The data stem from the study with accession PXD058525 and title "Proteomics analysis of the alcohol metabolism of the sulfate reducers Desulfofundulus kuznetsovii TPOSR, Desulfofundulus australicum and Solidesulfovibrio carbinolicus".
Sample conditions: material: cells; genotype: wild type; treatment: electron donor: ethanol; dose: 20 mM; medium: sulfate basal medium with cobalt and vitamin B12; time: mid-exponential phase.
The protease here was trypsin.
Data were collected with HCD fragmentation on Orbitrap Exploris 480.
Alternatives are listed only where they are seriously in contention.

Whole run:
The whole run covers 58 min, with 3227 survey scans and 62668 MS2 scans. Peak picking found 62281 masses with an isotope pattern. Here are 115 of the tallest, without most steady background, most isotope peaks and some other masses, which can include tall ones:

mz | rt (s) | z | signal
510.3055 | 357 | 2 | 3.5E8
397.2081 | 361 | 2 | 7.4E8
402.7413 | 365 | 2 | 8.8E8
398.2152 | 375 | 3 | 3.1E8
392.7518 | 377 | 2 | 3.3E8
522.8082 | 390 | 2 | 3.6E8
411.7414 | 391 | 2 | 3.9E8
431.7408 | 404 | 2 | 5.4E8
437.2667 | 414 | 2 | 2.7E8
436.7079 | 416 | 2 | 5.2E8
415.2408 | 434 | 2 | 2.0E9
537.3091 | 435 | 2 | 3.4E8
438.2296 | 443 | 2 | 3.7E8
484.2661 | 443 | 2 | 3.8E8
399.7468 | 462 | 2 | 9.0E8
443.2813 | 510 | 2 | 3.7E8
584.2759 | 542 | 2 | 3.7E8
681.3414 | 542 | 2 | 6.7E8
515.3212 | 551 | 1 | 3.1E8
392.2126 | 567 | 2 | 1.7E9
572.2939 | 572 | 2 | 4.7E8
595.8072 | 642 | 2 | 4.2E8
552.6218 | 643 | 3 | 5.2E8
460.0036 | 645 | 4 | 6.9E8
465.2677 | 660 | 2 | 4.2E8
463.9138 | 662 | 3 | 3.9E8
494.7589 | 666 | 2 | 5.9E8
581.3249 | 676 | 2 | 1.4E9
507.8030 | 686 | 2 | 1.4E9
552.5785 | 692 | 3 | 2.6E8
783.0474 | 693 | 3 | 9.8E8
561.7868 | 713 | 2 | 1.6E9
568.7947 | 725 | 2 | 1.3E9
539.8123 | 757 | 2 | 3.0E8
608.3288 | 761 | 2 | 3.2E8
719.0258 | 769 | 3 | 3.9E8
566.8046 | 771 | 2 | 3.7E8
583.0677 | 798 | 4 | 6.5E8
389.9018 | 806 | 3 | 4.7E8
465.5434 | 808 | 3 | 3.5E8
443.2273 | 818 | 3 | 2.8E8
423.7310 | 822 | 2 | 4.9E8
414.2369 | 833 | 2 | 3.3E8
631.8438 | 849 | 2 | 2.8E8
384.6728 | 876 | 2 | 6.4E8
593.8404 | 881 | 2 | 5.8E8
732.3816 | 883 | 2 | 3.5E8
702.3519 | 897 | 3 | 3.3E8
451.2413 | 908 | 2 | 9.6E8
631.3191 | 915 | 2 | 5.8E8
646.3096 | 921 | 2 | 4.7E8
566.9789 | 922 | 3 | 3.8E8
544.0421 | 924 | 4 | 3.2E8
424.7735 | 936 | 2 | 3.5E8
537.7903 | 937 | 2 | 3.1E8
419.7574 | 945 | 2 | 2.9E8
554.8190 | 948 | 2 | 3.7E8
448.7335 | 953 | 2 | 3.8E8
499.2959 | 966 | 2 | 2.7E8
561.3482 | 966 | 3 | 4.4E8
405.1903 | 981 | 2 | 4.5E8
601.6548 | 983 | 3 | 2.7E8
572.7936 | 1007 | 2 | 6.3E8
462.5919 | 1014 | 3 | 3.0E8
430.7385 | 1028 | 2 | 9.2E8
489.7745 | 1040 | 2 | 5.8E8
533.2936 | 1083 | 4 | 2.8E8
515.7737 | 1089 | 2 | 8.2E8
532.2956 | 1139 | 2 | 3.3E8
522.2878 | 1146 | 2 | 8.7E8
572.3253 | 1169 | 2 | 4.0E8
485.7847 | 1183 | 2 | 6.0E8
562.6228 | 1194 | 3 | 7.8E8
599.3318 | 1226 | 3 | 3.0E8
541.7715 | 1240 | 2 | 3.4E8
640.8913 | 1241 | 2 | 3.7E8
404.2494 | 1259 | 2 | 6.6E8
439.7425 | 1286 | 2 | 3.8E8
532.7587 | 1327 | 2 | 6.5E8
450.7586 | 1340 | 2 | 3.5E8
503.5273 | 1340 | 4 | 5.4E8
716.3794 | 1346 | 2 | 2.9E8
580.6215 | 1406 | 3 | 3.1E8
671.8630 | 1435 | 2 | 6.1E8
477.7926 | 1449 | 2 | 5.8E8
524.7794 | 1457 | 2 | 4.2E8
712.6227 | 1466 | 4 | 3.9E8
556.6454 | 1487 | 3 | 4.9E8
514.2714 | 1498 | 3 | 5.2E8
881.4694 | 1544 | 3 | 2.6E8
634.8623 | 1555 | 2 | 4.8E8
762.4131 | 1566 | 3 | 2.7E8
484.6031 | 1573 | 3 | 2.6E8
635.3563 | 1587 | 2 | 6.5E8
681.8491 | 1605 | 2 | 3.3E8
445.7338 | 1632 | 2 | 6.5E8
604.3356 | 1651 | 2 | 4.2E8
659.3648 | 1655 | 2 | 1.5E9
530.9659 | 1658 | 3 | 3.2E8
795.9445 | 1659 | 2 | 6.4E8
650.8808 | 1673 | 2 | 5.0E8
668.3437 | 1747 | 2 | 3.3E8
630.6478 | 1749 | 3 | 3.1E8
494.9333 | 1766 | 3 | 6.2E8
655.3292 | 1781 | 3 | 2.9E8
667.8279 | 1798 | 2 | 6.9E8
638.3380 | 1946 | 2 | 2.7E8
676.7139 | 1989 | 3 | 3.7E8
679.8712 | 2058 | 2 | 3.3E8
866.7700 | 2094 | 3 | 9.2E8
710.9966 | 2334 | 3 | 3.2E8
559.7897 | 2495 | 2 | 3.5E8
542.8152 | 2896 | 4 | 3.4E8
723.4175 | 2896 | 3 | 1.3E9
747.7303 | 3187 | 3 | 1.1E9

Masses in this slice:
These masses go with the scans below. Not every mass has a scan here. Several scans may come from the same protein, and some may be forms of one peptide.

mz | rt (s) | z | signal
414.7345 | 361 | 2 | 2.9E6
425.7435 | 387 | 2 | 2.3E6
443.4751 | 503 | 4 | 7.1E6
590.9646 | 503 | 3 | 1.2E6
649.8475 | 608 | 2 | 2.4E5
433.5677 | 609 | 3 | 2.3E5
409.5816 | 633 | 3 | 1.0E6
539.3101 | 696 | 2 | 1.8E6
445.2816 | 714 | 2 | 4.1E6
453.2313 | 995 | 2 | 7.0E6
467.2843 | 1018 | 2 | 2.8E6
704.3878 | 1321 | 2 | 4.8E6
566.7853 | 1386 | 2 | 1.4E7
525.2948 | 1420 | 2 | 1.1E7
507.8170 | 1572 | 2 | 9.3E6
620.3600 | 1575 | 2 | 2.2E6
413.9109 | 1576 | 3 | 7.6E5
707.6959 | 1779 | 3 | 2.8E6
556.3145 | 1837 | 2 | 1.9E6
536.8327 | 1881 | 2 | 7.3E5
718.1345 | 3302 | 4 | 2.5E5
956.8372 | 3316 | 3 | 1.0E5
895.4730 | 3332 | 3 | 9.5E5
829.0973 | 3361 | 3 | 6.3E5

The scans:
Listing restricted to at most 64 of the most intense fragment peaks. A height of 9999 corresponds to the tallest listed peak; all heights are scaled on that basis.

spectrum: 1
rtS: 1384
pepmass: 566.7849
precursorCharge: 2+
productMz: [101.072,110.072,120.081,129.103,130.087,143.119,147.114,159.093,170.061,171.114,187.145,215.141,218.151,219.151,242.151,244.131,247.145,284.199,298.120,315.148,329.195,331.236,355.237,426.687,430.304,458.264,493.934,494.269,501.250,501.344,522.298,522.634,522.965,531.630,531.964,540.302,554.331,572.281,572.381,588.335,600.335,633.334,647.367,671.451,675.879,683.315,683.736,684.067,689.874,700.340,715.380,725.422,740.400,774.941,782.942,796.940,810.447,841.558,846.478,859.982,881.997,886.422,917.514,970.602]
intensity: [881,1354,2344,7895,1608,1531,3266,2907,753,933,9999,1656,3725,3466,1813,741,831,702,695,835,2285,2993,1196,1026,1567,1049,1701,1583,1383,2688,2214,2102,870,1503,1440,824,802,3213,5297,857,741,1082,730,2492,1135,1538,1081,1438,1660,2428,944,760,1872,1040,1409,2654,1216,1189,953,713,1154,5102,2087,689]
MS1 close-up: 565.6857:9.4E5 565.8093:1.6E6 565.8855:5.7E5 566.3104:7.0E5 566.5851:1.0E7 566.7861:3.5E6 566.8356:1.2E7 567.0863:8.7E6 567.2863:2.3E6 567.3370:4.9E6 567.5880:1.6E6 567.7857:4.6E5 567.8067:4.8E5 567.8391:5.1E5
Fragment annotation:
329.195: y3
572.281: y6
700.340: y7
886.422: y8
247.145: b2
683.315: y7-NH3
219.151: a2
101.072: imm. Q
120.081: imm. F
159.093: imm. W
Best hit: FVWQAGDGPR
How sure: 0.99
Close rivals: -

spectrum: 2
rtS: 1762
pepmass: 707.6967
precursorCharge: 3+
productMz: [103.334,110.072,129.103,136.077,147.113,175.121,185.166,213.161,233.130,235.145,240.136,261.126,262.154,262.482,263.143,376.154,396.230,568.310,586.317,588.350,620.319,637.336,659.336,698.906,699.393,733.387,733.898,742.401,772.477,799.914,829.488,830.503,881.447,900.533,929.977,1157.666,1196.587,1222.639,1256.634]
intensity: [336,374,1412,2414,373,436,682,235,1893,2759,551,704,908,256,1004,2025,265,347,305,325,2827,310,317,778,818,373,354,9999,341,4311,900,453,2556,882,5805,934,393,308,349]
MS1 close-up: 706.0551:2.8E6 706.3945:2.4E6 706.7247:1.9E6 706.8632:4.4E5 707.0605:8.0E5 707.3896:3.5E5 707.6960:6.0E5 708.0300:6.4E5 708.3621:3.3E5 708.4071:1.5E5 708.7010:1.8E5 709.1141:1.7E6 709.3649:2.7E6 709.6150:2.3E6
Fragment annotation:
175.121: y1
262.154: y2
637.336: y11++
742.401: y13++
799.914: y14++
881.447: y15++
929.977: y16++
620.319: y16+++
263.143: b2
1256.634: y11-NH3
733.387: y13-H2O++
733.898: y13-NH3++
235.145: a2
233.130: int(YP-CO)
261.126: int(YP)
376.154: int(PYD)
396.230: int(PINA)
136.077: imm. Y
Best hit: VYPYDPINAIGLREEESR
How sure: 0.90
Close rivals: -

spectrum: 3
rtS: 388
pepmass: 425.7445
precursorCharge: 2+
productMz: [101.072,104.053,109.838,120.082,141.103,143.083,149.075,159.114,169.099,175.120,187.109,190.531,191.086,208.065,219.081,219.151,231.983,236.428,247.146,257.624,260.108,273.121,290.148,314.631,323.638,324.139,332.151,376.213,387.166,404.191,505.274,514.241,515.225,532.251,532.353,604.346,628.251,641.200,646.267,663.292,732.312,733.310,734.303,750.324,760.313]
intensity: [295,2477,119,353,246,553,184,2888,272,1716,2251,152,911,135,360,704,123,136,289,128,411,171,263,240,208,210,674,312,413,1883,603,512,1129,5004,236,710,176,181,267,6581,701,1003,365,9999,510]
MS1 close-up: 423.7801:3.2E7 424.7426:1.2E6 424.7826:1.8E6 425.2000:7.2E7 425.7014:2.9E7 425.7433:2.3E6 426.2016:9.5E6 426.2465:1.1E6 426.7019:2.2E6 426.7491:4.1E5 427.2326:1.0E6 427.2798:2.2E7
Fragment annotation:
175.120: y1
290.148: y2
505.274: y4
604.346: y5
376.213: y6++
247.146: b2
273.121: y2-NH3
219.151: a2
120.082: imm. F
Best hit: VFVSKDR
How sure: 0.90
Close rivals: -
Probable co-eluting peptide: VSMQNDR/2 at m/z 425.20, with b2 187.109, y3 404.191, y4 532.251, y5 663.292, y6 750.324

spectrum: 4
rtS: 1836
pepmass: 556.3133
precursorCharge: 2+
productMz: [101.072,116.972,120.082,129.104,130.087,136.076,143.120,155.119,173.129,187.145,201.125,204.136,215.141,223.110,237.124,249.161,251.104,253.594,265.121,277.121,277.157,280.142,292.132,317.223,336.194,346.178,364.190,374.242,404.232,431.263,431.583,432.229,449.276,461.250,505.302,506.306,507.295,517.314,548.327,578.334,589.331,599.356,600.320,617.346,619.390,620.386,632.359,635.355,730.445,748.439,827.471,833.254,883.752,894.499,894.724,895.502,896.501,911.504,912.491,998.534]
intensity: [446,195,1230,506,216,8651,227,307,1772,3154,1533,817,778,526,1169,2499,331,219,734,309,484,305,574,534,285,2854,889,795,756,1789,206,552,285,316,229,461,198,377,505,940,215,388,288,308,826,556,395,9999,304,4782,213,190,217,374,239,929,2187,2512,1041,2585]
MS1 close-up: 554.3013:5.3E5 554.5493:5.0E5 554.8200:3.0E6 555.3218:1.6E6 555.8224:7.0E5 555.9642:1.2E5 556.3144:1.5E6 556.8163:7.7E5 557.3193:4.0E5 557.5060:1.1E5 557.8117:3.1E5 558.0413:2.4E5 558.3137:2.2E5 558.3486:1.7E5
Fragment annotation:
204.136: y2
317.223: y3
374.242: y4
431.263: y5
578.334: y6
635.355: y7
748.439: y8
911.504: y9
998.534: y10
201.125: b2
364.190: b3
129.104: y1-H2O
130.087: y1-NH3
346.178: b3-H2O
173.129: a2
336.194: a3
223.110: int(SY-CO)
249.161: int(YI-CO)
251.104: int(SY)
277.157: int(YI)
120.082: imm. F
136.076: imm. Y
Best hit: LSYIGFGGLGK
How sure: 0.99
Close rivals: -

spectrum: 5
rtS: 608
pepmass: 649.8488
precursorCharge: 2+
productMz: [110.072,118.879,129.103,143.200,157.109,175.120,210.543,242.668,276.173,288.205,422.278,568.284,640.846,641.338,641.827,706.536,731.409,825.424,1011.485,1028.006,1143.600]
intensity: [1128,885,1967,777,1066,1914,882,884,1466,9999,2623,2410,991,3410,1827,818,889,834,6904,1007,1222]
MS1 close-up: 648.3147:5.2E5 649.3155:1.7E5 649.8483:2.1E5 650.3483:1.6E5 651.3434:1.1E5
Fragment annotation:
175.120: y1
288.205: y2
731.409: y6
568.284: b6
1011.485: b10
157.109: y1-H2O
640.846: precursor-H2O++
641.338: precursor-NH3++
Best hit: RPAAGDQTVDLR
How sure: 0.90
Close rivals: -

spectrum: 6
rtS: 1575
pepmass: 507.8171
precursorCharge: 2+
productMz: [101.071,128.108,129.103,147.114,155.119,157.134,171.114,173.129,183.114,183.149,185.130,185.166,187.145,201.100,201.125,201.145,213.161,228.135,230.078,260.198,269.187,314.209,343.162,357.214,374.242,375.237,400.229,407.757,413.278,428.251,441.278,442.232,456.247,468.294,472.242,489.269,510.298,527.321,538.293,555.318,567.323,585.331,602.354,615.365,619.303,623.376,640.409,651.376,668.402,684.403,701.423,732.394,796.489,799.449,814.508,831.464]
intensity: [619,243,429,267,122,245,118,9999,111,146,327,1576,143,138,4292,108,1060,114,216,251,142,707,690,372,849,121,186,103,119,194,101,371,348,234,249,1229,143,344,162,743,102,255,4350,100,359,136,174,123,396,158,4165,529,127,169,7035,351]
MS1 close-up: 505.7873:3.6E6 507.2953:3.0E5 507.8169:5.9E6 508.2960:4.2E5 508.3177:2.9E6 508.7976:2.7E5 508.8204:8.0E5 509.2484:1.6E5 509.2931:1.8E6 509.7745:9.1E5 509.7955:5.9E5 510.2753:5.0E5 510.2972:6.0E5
Fragment annotation:
147.114: y1
260.198: y2
374.242: y3
489.269: y4
602.354: y5
701.423: y6
814.508: y7
407.757: y7++
201.125: b2
314.209: b3
413.278: b4
129.103: y1-H2O
357.214: y3-NH3
472.242: y4-NH3
585.331: y5-NH3
183.114: b2-H2O
623.376: b6-H2O
173.129: a2
185.166: int(VI-CO)
213.161: int(VI)
228.135: int(NL)
230.078: int(DN)
343.162: int(LDN)
442.232: int(VLDN)
456.247: int(LDNL)
Best hit: TVIVLDNLK
How sure: 0.99
Close rivals: -

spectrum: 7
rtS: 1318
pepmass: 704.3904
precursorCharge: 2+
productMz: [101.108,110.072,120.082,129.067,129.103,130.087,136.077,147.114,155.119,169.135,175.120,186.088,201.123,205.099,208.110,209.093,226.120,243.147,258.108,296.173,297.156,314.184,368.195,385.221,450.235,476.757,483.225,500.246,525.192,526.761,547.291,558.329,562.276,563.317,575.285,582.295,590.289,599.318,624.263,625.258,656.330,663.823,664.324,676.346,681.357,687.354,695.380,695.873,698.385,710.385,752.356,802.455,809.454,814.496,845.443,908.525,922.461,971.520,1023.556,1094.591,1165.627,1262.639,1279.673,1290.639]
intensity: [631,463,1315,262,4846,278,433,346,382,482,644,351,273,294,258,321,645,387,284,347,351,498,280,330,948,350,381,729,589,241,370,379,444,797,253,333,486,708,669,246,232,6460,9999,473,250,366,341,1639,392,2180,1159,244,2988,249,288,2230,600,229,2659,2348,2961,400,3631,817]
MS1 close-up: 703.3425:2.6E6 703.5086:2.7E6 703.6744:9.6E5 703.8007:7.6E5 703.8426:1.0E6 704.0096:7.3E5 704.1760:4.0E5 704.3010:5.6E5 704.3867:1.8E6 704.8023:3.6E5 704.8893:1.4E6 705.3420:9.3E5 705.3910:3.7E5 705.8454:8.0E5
Fragment annotation:
175.120: y1
450.235: y4
563.317: y5
710.385: y6
809.454: y7
908.525: y8
1023.556: y9
1094.591: y10
1165.627: y11
1279.673: y12
243.147: b2
314.184: b3
385.221: b4
500.246: b5
599.318: b6
698.385: b7
1262.639: y12-NH3
226.120: b2-NH3
296.173: b3-H2O
297.156: b3-NH3
368.195: b4-NH3
483.225: b5-NH3
582.295: b6-NH3
681.357: b7-NH3
101.108: a1
695.380: precursor-H2O++
695.873: precursor-NH3++
186.088: int(NA)
201.123: int(LS)
258.108: int(AAD)
120.082: imm. F
Best hit: KNAADVVFLSTSR
How sure: 0.99
Close rivals: -

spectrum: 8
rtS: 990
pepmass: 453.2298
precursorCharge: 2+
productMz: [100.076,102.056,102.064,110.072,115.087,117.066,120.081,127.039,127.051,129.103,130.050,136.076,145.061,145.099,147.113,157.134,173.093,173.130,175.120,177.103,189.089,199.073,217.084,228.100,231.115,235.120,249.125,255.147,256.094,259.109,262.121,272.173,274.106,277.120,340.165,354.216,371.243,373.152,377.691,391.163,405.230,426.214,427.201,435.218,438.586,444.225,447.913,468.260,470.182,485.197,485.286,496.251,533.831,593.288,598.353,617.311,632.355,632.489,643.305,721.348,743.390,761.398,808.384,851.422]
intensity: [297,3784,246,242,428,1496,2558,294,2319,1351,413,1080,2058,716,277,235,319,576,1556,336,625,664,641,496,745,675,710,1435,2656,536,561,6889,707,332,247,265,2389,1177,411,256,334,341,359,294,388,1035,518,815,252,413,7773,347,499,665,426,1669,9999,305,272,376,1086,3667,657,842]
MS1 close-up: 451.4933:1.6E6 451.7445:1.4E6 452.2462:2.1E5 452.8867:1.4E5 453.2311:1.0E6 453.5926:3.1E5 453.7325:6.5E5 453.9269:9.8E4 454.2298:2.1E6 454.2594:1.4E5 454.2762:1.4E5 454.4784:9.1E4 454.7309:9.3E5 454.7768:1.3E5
Fragment annotation:
175.120: y1
272.173: y2
371.243: y3
485.286: y4
632.355: y5
761.398: y6
145.061: b2
274.106: b3
255.147: y2-NH3
354.216: y3-NH3
468.260: y4-NH3
743.390: y6-H2O
127.051: b2-H2O
256.094: b3-H2O
117.066: a2
444.225: precursor-H2O++
189.089: int(SE-CO)
199.073: int(SE-H2O)
217.084: int(SE)
249.125: int(EF-CO)
259.109: int(EF-H2O)
262.121: int(FN)
277.120: int(EF)
373.152: int(EFN-H2O)
391.163: int(EFN)
102.056: imm. E
120.081: imm. F
Best hit: GSEFNVPR
How sure: 0.99
Close rivals: -

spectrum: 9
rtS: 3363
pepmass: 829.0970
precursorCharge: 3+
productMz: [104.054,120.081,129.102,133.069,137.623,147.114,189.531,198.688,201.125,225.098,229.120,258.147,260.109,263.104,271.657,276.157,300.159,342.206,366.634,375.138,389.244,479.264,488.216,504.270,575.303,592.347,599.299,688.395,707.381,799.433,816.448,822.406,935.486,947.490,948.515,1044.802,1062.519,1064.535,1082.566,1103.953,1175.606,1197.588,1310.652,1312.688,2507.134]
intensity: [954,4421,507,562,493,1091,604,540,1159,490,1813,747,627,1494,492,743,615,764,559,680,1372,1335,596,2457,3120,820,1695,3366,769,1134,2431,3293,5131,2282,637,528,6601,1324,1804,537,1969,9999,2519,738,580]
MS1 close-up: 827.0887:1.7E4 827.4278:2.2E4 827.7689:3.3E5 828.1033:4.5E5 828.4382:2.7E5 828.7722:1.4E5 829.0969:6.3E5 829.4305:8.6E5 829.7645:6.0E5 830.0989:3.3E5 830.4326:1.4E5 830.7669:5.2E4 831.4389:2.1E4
Fragment annotation:
147.114: y1
276.157: y2
389.244: y3
504.270: y4
575.303: y5
688.395: y6
816.448: y7
947.490: y8
1062.519: y9
1175.606: y10
229.120: b2
342.206: b3
479.264: b4
592.347: b5
707.381: b6
822.406: b7
935.486: b8
1082.566: b9
1197.588: b10
599.299: b10++
1310.652: b11
129.102: y1-H2O
258.147: y2-H2O
799.433: y7-NH3
1064.535: b9-H2O
201.125: a2
260.109: int(MQ)
263.104: int(FD)
300.159: int(LAD)
375.138: int(DMQ)
104.054: imm. M
120.081: imm. F
Best hit: DLLHIDDLFDLLDMQLADLEK
How sure: 0.99
Close rivals: -

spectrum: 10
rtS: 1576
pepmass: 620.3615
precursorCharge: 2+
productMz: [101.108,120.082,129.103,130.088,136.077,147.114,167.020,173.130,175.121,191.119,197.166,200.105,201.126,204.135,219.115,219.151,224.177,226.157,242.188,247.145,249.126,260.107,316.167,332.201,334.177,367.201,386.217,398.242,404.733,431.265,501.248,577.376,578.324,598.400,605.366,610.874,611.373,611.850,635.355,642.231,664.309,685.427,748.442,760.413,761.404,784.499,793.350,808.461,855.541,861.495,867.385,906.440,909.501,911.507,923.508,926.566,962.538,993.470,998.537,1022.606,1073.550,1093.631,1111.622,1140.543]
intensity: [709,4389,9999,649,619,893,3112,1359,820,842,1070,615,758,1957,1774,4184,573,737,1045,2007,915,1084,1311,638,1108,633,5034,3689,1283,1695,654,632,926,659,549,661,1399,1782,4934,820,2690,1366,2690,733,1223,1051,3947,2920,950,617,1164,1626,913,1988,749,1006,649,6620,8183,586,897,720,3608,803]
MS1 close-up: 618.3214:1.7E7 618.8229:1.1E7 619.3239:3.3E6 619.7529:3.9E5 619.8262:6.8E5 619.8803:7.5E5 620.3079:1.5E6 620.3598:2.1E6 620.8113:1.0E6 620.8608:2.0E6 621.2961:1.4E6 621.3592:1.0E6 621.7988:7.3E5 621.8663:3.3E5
Compared with scan 4, the neutral mass is about 128.10 Da heavier. Recurring here: that scan's y2, y5, y7, y8, y9 and y10.
Fragment annotation:
147.114: y1
204.135: y2
431.265: y5
635.355: y7
748.442: y8
911.507: y9
998.537: y10
1111.622: y11
242.188: b2
605.366: b5
923.508: b9
129.103: y1-H2O
130.088: y1-NH3
224.177: b2-H2O
101.108: a1
577.376: a5
611.850: precursor-NH3++
120.082: imm. F
136.077: imm. Y
Best hit: KLSYIGFGGLGK
How sure: 0.99
Close rivals: -
Probable co-eluting peptide: VFSIEYDPNR/2 at m/z 620.31, with y1 175.121, b2 247.145, b3 334.177, y3 386.217, y4 501.248, y5 664.309, y6 793.350, y7 906.440, y8 993.470, y9 1140.543

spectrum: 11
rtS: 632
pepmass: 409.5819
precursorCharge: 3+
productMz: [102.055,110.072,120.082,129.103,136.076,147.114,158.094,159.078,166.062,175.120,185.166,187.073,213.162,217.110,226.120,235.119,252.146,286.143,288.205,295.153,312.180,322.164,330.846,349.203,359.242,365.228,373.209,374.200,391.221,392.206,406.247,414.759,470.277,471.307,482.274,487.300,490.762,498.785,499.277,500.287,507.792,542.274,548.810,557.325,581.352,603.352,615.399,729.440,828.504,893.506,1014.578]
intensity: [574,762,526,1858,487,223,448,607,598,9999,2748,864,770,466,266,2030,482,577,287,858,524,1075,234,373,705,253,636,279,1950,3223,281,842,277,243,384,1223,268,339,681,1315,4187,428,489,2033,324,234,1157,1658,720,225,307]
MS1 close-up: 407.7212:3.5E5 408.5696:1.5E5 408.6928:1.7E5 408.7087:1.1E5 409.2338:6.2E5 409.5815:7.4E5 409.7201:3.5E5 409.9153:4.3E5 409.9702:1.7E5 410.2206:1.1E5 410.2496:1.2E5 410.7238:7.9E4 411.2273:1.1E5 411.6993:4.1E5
Fragment annotation:
175.120: y1
288.205: y2
359.242: y3
487.300: y4
615.399: y5
729.440: y6
365.228: y6++
828.504: y7
414.759: y7++
1014.578: y9
507.792: y9++
557.325: y10++
213.162: b2
158.094: y1-NH3
470.277: y4-NH3
406.247: y7-NH3++
498.785: y9-H2O++
499.277: y9-NH3++
548.810: y10-NH3++
185.166: a2
159.078: int(GE-CO)
187.073: int(GE)
286.143: int(VGE)
102.055: imm. E
Best hit: IVGEVNKQALR
How sure: 0.99
Close rivals: -

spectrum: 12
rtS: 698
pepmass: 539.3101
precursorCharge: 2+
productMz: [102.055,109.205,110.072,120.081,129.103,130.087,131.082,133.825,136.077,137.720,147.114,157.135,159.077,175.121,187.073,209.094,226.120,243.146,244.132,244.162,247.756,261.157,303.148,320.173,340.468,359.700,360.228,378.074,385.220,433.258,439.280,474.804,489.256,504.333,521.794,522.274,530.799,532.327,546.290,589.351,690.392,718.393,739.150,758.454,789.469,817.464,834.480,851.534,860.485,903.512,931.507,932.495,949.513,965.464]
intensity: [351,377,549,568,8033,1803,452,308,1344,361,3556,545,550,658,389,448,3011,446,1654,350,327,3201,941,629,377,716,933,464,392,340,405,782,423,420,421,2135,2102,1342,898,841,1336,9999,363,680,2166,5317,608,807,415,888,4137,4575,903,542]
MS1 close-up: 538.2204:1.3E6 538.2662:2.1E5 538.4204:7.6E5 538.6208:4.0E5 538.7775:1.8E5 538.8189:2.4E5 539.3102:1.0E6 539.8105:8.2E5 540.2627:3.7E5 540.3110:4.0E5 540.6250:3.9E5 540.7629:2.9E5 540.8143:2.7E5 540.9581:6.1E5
Fragment annotation:
147.114: y1
261.157: y2
360.228: y3
546.290: y5
320.173: b2
433.258: b3
532.327: b4
589.351: b5
718.393: b6
359.700: b6++
817.464: b7
931.507: b8
129.103: y1-H2O
130.087: y1-NH3
243.146: y2-H2O
244.132: y2-NH3
303.148: b2-NH3
504.333: a4
789.469: a7
903.512: a8
530.799: precursor-NH3++
159.077: int(GE-CO)
187.073: int(GE)
102.055: imm. E
136.077: imm. Y
Best hit: YRIVGEVNK
How sure: 0.99
Close rivals: -

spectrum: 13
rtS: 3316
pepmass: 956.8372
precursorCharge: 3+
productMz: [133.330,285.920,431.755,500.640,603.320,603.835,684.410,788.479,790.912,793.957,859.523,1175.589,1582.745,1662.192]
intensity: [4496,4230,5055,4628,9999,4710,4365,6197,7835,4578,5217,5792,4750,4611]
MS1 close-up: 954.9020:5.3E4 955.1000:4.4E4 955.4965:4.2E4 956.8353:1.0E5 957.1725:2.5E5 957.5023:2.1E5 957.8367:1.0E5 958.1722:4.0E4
Fragment annotation:
1175.589: y10
431.755: b7++
603.320: b10++
790.912: b13++
Best hit: QVRDLLHIDDLFDLLDMQLADLEK
How sure: 0.60
Close rivals: other, probability 0.40

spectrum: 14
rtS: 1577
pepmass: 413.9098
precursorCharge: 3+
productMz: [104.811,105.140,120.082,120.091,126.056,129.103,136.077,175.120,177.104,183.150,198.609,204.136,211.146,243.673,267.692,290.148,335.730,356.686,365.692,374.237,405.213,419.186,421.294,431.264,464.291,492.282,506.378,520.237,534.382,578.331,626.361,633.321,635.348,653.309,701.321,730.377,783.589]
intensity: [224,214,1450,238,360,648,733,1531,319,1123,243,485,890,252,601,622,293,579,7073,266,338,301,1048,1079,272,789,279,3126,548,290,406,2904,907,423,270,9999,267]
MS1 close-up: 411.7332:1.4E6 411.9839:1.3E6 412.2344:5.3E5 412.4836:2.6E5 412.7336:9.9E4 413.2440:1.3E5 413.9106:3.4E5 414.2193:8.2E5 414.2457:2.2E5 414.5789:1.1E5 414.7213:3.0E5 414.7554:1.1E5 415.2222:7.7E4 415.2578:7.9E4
The same neutral mass as scan 10, in a different charge state and at about the same time. The peaks in common include scan 10's y2, y5 and y7.
Fragment annotation:
204.136: y2
374.237: y4
431.264: y5
578.331: y6
635.348: y7
492.282: b4
129.103: y1-H2O
120.082: imm. F
136.077: imm. Y
Best hit: KLSYIGFGGLGK
How sure: 0.90
Close rivals: -

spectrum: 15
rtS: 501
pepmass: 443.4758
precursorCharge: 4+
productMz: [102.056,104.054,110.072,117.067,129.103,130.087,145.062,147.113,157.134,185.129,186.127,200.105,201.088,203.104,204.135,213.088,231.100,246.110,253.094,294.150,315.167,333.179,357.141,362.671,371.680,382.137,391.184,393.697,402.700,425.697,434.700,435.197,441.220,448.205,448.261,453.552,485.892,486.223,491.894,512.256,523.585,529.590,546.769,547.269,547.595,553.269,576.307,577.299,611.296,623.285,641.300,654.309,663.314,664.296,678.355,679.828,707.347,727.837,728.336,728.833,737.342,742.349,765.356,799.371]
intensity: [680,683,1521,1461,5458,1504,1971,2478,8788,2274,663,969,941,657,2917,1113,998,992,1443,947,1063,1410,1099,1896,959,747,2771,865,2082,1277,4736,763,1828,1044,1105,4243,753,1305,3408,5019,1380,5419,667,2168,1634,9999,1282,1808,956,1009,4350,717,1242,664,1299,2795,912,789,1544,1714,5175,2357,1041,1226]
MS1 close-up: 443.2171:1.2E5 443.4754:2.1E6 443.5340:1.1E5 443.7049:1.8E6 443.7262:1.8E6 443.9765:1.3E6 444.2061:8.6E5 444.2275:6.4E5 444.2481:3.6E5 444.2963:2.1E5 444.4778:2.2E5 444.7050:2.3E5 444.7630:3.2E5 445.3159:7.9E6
Fragment annotation:
147.113: y1
204.135: y2
333.179: y3
448.205: y4
576.307: y5
707.347: y6
546.769: y9++
611.296: y10++
679.828: y11++
453.552: y11+++
737.342: y12++
491.894: y12+++
529.590: y13+++
553.269: y14+++
185.129: b2
129.103: y1-H2O
130.087: y1-NH3
315.167: y3-H2O
728.336: y12-H2O++
728.833: y12-NH3++
157.134: a2
253.094: int(DH)
382.137: int(DHE)
102.056: imm. E
104.054: imm. M
110.072: imm. H
Best hit: LAIDHEKEQMKDEGK
How sure: 0.99
Close rivals: -

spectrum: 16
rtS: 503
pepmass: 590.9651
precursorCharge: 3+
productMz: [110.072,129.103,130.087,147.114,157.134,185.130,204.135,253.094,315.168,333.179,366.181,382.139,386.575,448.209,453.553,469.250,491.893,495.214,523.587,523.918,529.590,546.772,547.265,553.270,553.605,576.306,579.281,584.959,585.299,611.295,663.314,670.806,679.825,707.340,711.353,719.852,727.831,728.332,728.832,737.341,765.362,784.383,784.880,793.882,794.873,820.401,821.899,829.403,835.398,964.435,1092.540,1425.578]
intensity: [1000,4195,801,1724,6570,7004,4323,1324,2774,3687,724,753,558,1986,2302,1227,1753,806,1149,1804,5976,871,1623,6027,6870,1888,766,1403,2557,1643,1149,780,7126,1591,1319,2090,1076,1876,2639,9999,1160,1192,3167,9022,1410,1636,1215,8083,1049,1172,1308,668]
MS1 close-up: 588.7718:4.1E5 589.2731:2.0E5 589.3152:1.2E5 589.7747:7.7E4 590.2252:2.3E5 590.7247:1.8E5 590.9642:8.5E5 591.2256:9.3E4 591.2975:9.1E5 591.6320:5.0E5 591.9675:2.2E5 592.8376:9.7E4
The same neutral mass as scan 15, in a different charge state and at about the same time. Shared peaks include scan 15's y6, y9++, y10++, y11++, y12++, y12+++, y13+++ and y14+++.
Fragment annotation:
147.114: y1
204.135: y2
333.179: y3
448.209: y4
576.306: y5
707.340: y6
835.398: y7
964.435: y8
1092.540: y9
546.772: y9++
611.295: y10++
679.825: y11++
737.341: y12++
491.893: y12+++
793.882: y13++
529.590: y13+++
829.403: y14++
553.270: y14+++
185.130: b2
719.852: b12++
784.383: b13++
129.103: y1-H2O
130.087: y1-NH3
315.168: y3-H2O
728.332: y12-H2O++
728.832: y12-NH3++
784.880: y13-H2O++
820.401: y14-H2O++
711.353: b12-NH3++
157.134: a2
584.959: precursor-H2O+++
253.094: int(DH)
366.181: int(IDH)
382.139: int(DHE)
110.072: imm. H
553.605: y14+++ isotope
585.299: precursor-H2O+++ isotope
Best hit: LAIDHEKEQMKDEGK
How sure: 0.99
Close rivals: -

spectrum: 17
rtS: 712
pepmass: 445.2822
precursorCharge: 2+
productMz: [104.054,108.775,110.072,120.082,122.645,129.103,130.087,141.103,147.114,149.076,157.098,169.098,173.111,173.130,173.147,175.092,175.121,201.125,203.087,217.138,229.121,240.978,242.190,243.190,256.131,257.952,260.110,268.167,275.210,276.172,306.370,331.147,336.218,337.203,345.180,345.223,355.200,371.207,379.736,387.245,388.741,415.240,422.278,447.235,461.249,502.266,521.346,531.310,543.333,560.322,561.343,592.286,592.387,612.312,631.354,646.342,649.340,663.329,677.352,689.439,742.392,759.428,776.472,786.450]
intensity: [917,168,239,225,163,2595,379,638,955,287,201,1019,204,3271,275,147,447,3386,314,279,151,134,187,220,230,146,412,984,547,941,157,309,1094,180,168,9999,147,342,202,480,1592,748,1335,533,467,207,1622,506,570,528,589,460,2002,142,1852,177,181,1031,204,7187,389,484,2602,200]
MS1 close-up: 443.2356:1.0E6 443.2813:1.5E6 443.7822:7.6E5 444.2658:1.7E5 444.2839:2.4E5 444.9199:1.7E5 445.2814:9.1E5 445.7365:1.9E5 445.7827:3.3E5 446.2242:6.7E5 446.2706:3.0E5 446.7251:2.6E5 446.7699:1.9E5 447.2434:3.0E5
Fragment annotation:
147.114: y1
275.210: y2
422.278: y3
521.346: y4
592.387: y5
689.439: y6
345.223: y6++
776.472: y7
388.741: y7++
201.125: b2
129.103: y1-H2O
130.087: y1-NH3
379.736: y7-H2O++
173.130: a2
141.103: int(PA-CO)
169.098: int(PA)
256.131: int(SPA)
268.167: int(PAV)
276.172: int(FK)
355.200: int(SPAV)
415.240: int(PAVF)
543.333: int(PAVFK)
120.082: imm. F
Best hit: ISPAVFKK
How sure: 0.99
Close rivals: -

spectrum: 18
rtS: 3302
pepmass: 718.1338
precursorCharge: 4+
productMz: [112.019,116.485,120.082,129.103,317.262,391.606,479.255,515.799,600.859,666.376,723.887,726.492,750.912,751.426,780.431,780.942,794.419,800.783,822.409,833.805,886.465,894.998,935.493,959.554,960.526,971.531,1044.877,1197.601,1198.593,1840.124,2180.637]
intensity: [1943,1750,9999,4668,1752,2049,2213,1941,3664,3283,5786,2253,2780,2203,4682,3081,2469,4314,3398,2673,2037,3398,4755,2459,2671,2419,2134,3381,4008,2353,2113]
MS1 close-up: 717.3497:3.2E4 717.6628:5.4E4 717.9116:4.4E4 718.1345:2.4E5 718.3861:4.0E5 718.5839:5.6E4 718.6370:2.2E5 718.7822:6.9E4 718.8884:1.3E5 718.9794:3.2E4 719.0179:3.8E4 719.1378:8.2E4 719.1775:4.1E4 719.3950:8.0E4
Relative to scan 9, this peptide measures about 384.24 Da heavier. Recurring here: that scan's b4, b7, b8 and b10. Moved by the same mass: scan 9's y5 to 959.554 (y9 here).
Fragment annotation:
959.554: y9
600.859: y11++
666.376: y12++
723.887: y13++
780.431: y14++
479.255: b4
822.409: b7
935.493: b8
1197.601: b10
129.103: y1-H2O
120.082: imm. F
Best hit: DLLHIDDLFDLLDMQLADLEKAKGK
How sure: 0.90
Close rivals: -

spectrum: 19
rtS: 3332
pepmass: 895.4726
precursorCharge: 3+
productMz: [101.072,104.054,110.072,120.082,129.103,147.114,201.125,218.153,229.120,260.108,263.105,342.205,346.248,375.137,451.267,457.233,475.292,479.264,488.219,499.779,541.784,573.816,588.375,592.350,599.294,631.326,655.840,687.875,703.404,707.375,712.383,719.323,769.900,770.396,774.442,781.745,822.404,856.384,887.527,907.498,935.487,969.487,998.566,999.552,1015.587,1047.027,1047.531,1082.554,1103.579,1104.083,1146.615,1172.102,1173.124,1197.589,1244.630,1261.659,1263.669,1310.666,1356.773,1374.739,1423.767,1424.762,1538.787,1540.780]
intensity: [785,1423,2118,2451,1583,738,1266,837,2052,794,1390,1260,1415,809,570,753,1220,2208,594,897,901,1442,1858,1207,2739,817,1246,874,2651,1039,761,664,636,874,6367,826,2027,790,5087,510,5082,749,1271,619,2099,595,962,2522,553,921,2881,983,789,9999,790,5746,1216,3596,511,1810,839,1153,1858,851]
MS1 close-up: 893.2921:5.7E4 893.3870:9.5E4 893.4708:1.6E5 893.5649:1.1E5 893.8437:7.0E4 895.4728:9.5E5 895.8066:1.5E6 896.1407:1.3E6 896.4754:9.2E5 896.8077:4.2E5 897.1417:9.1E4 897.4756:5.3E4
Relative to scan 18, this peptide measures about 185.11 Da lighter. Recurring here: that scan's b4, b7, b8 and b10. Moved by the same mass, divided by the ion's charge: scan 18's y9 to 774.442 (y7 here), y12++ to 573.816 (y10++ here), y13++ to 631.326 (y11++ here), y14++ to 687.875 (y12++ here).
Fragment annotation:
147.114: y1
218.153: y2
346.248: y3
475.292: y4
588.375: y5
703.404: y6
774.442: y7
887.527: y8
1015.587: y9
573.816: y10++
1261.659: y11
631.326: y11++
1374.739: y12
687.875: y12++
1047.027: y18++
1103.579: y19++
1172.102: y20++
781.745: y20+++
229.120: b2
342.205: b3
479.264: b4
592.350: b5
707.375: b6
822.404: b7
935.487: b8
1082.554: b9
541.784: b9++
1197.589: b10
599.294: b10++
1310.666: b11
655.840: b11++
1423.767: b12
712.383: b12++
1538.787: b13
769.900: b13++
129.103: y1-H2O
998.566: y9-NH3
499.779: y9-NH3++
1244.630: y11-NH3
201.125: a2
451.267: a4
907.498: a8
260.108: int(MQ)
263.105: int(FD)
375.137: int(DMQ)
457.233: int(IDDL)
488.219: int(LDMQ)
101.072: imm. Q
104.054: imm. M
110.072: imm. H
120.082: imm. F
770.396: b13++ isotope
1047.531: y18++ isotope
1104.083: y19++ isotope
1424.762: b12 isotope
Best hit: DLLHIDDLFDLLDMQLADLEKAK
How sure: 0.99
Close rivals: -

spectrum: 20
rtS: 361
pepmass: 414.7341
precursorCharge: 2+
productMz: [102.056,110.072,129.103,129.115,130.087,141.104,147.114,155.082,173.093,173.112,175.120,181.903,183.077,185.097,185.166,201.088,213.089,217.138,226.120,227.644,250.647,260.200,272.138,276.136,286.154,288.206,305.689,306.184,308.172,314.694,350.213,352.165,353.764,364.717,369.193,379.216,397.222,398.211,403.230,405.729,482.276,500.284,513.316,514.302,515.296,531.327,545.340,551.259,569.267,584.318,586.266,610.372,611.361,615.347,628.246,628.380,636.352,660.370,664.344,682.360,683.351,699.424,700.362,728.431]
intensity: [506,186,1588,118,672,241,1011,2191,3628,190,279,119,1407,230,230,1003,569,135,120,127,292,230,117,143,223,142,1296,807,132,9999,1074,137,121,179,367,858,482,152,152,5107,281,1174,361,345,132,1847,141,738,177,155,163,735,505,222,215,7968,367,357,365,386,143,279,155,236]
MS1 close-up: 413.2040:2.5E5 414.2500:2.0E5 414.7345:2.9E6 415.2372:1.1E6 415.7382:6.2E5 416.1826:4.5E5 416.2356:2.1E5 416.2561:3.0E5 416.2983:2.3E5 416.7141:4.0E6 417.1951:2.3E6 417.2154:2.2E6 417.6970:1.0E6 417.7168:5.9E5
Fragment annotation:
147.114: y1
260.200: y2
531.327: y4
628.380: y5
314.694: y5++
699.424: y6
350.213: y6++
201.088: b2
569.267: b5
682.360: b6
129.103: y1-H2O
130.087: y1-NH3
513.316: y4-H2O
514.302: y4-NH3
610.372: y5-H2O
611.361: y5-NH3
305.689: y5-H2O++
306.184: y5-NH3++
183.077: b2-H2O
551.259: b5-H2O
276.136: b5-H2O++
664.344: b6-H2O
102.056: a1
173.093: a2
405.729: precursor-H2O++
213.089: int(PD)
272.138: int(DR)
369.193: int(PDR)
482.276: int(PDRL)
129.115: imm. R
Best hit: EAPDRLK
How sure: 0.85
Close rivals: other, probability 0.15

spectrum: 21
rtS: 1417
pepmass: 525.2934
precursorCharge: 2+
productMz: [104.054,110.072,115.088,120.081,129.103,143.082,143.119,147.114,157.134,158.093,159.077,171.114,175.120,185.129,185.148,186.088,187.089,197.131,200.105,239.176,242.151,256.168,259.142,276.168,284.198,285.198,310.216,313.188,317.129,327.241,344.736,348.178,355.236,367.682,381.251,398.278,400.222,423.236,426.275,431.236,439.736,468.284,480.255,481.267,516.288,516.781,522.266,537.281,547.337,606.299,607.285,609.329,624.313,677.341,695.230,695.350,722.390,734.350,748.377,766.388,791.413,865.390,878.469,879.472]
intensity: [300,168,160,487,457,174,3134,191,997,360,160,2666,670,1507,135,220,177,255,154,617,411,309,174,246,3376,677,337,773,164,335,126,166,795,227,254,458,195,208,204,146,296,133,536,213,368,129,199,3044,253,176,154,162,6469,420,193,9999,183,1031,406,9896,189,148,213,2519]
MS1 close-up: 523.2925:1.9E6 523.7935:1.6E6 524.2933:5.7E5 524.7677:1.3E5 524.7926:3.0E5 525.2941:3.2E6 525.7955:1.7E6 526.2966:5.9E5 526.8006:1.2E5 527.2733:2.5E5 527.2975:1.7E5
Fragment annotation:
175.120: y1
276.168: y2
423.236: y3
480.255: y4
537.281: y5
624.313: y6
695.350: y7
348.178: y7++
766.388: y8
879.472: y9
171.114: b2
284.198: b3
355.236: b4
426.275: b5
158.093: y1-NH3
259.142: y2-NH3
606.299: y6-H2O
607.285: y6-NH3
677.341: y7-H2O
748.377: y8-H2O
431.236: y9-H2O++
143.119: a2
327.241: a4
398.278: a5
516.288: precursor-H2O++
516.781: precursor-NH3++
115.088: int(AA-CO)
143.082: int(AA)
157.134: int(LA-CO)
159.077: int(AS)
185.129: int(LA)
256.168: int(LAA)
120.081: imm. F
Best hit: GLLAASGGFTR
How sure: 0.99
Close rivals: -

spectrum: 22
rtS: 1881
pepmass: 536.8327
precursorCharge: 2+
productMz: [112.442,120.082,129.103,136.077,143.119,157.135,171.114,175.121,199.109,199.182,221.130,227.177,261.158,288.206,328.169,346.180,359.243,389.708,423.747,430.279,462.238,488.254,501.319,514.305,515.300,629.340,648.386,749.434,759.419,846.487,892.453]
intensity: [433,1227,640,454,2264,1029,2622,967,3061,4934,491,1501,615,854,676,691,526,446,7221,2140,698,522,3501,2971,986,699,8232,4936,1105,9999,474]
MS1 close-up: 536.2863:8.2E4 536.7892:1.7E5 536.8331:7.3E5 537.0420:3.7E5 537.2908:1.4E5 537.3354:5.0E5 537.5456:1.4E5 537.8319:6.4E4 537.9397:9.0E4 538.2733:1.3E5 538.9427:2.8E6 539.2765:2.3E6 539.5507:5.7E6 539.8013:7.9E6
Fragment annotation:
175.121: y1
359.243: y3
430.279: y4
501.319: y5
648.386: y6
749.434: y7
846.487: y8
423.747: y8++
227.177: b2
199.182: a2
171.114: int(PT-CO)
199.109: int(PT)
328.169: int(PTF-H2O)
346.180: int(PTF)
488.254: int(PTFAA)
120.082: imm. F
Best hit: LLPTFAAIAR
How sure: 0.99
Close rivals: -

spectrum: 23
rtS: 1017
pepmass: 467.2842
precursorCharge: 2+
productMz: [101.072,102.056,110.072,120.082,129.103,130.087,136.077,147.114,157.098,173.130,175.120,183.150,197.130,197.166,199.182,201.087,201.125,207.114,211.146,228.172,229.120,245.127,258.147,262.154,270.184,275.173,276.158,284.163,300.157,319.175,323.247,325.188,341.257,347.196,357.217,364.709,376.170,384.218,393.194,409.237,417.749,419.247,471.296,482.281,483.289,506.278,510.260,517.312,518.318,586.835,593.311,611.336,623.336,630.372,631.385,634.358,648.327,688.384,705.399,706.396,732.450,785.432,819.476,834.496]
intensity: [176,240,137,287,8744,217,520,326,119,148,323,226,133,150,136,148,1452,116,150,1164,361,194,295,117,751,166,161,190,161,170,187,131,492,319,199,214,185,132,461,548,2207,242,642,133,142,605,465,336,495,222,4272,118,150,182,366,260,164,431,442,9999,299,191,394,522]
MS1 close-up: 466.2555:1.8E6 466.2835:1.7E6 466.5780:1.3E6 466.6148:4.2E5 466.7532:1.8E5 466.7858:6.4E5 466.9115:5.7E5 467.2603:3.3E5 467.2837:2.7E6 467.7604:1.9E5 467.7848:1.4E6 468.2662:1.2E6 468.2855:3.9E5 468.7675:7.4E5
Fragment annotation:
175.120: y1
262.154: y2
393.194: y3
506.278: y4
593.311: y5
706.396: y6
834.496: y7
417.749: y7++
228.172: b2
341.257: b3
245.127: y2-NH3
376.170: y3-NH3
688.384: y6-H2O
409.237: y7-NH3++
211.146: b2-NH3
323.247: b3-H2O
173.130: int(LS-CO)
201.125: int(LS)
Best hit: VKLSLMSR
How sure: 0.99
Close rivals: -

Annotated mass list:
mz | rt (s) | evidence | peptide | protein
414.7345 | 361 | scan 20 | EAPDRLK | Recombination-associated protein RdgC (A0A4P6HRP3)
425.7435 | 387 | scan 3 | VFVSKDR | Recombination-associated protein RdgC (A0A4P6HRP3)
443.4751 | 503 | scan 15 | LAIDHEKEQMKDEGK | Recombination-associated protein RdgC (A0A4P6HRP3)
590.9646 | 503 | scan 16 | LAIDHEKEQMKDEGK | Recombination-associated protein RdgC (A0A4P6HRP3)
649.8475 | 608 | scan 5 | RPAAGDQTVDLR | Haloacid dehalogenase-like hydrolase (A0A4P6HR54)
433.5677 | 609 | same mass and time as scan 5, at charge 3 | RPAAGDQTVDLR | Haloacid dehalogenase-like hydrolase (A0A4P6HR54)
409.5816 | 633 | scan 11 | IVGEVNKQALR | Recombination-associated protein RdgC (A0A4P6HRP3)
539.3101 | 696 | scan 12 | YRIVGEVNK | Recombination-associated protein RdgC (A0A4P6HRP3)
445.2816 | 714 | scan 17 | ISPAVFKK | Recombination-associated protein RdgC (A0A4P6HRP3)
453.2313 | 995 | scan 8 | GSEFNVPR | 3-beta hydroxysteroid dehydrogenase (A0A4P6HIW9)
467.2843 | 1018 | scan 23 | VKLSLMSR | Recombination-associated protein RdgC (A0A4P6HRP3)
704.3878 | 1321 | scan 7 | KNAADVVFLSTSR | 3-beta hydroxysteroid dehydrogenase (A0A4P6HIW9)
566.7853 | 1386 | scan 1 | FVWQAGDGPR | 3-beta hydroxysteroid dehydrogenase (A0A4P6HIW9)
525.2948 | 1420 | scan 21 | GLLAASGGFTR | Recombination-associated protein RdgC (A0A4P6HRP3)
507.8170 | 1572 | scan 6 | TVIVLDNLK | 3-beta hydroxysteroid dehydrogenase (A0A4P6HIW9)
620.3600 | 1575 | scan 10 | KLSYIGFGGLGK | 3-beta hydroxysteroid dehydrogenase (A0A4P6HIW9)
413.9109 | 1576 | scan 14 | KLSYIGFGGLGK | 3-beta hydroxysteroid dehydrogenase (A0A4P6HIW9)
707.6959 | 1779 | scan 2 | VYPYDPINAIGLREEESR | 3-beta hydroxysteroid dehydrogenase (A0A4P6HIW9)
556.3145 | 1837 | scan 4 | LSYIGFGGLGK | 3-beta hydroxysteroid dehydrogenase (A0A4P6HIW9)
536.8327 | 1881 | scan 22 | LLPTFAAIAR | Haloacid dehalogenase-like hydrolase (A0A4P6HR54)
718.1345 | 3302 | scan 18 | DLLHIDDLFDLLDMQLADLEKAKGK | 3-beta hydroxysteroid dehydrogenase (A0A4P6HIW9)
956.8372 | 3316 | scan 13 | QVRDLLHIDDLFDLLDMQLADLEK (uncertain) | 3-beta hydroxysteroid dehydrogenase (A0A4P6HIW9), if the peptide is right
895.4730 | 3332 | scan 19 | DLLHIDDLFDLLDMQLADLEKAK | 3-beta hydroxysteroid dehydrogenase (A0A4P6HIW9)
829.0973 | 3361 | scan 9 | DLLHIDDLFDLLDMQLADLEK | 3-beta hydroxysteroid dehydrogenase (A0A4P6HIW9)

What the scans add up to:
- Scans 1, 2, 4, 6, 7, 8, 9, 10, 14, 18 and 19: 10 peptides of 3-beta hydroxysteroid dehydrogenase (C3Y92_03595, A0A4P6HIW9, Solidesulfovibrio carbinolicus). These scans cover residues 29-37, 40-47, 112-152, 228-239 and 243-267 of its 355 residues. Scan 13 may belong here too.
- Scans 3, 11, 12, 15, 16, 17, 20, 21 and 23: 8 peptides of Recombination-associated protein RdgC (C3Y92_15500, A0A4P6HRP3, Solidesulfovibrio carbinolicus). These scans cover residues 2-32, 83-90, 94-115 and 123-130 of its 205 residues.
- Scans 5 and 22: 2 peptides of Haloacid dehalogenase-like hydrolase (C3Y92_20400, A0A4P6HR54, Solidesulfovibrio carbinolicus). These scans cover residues 96-107 and 188-197 of its 205 residues.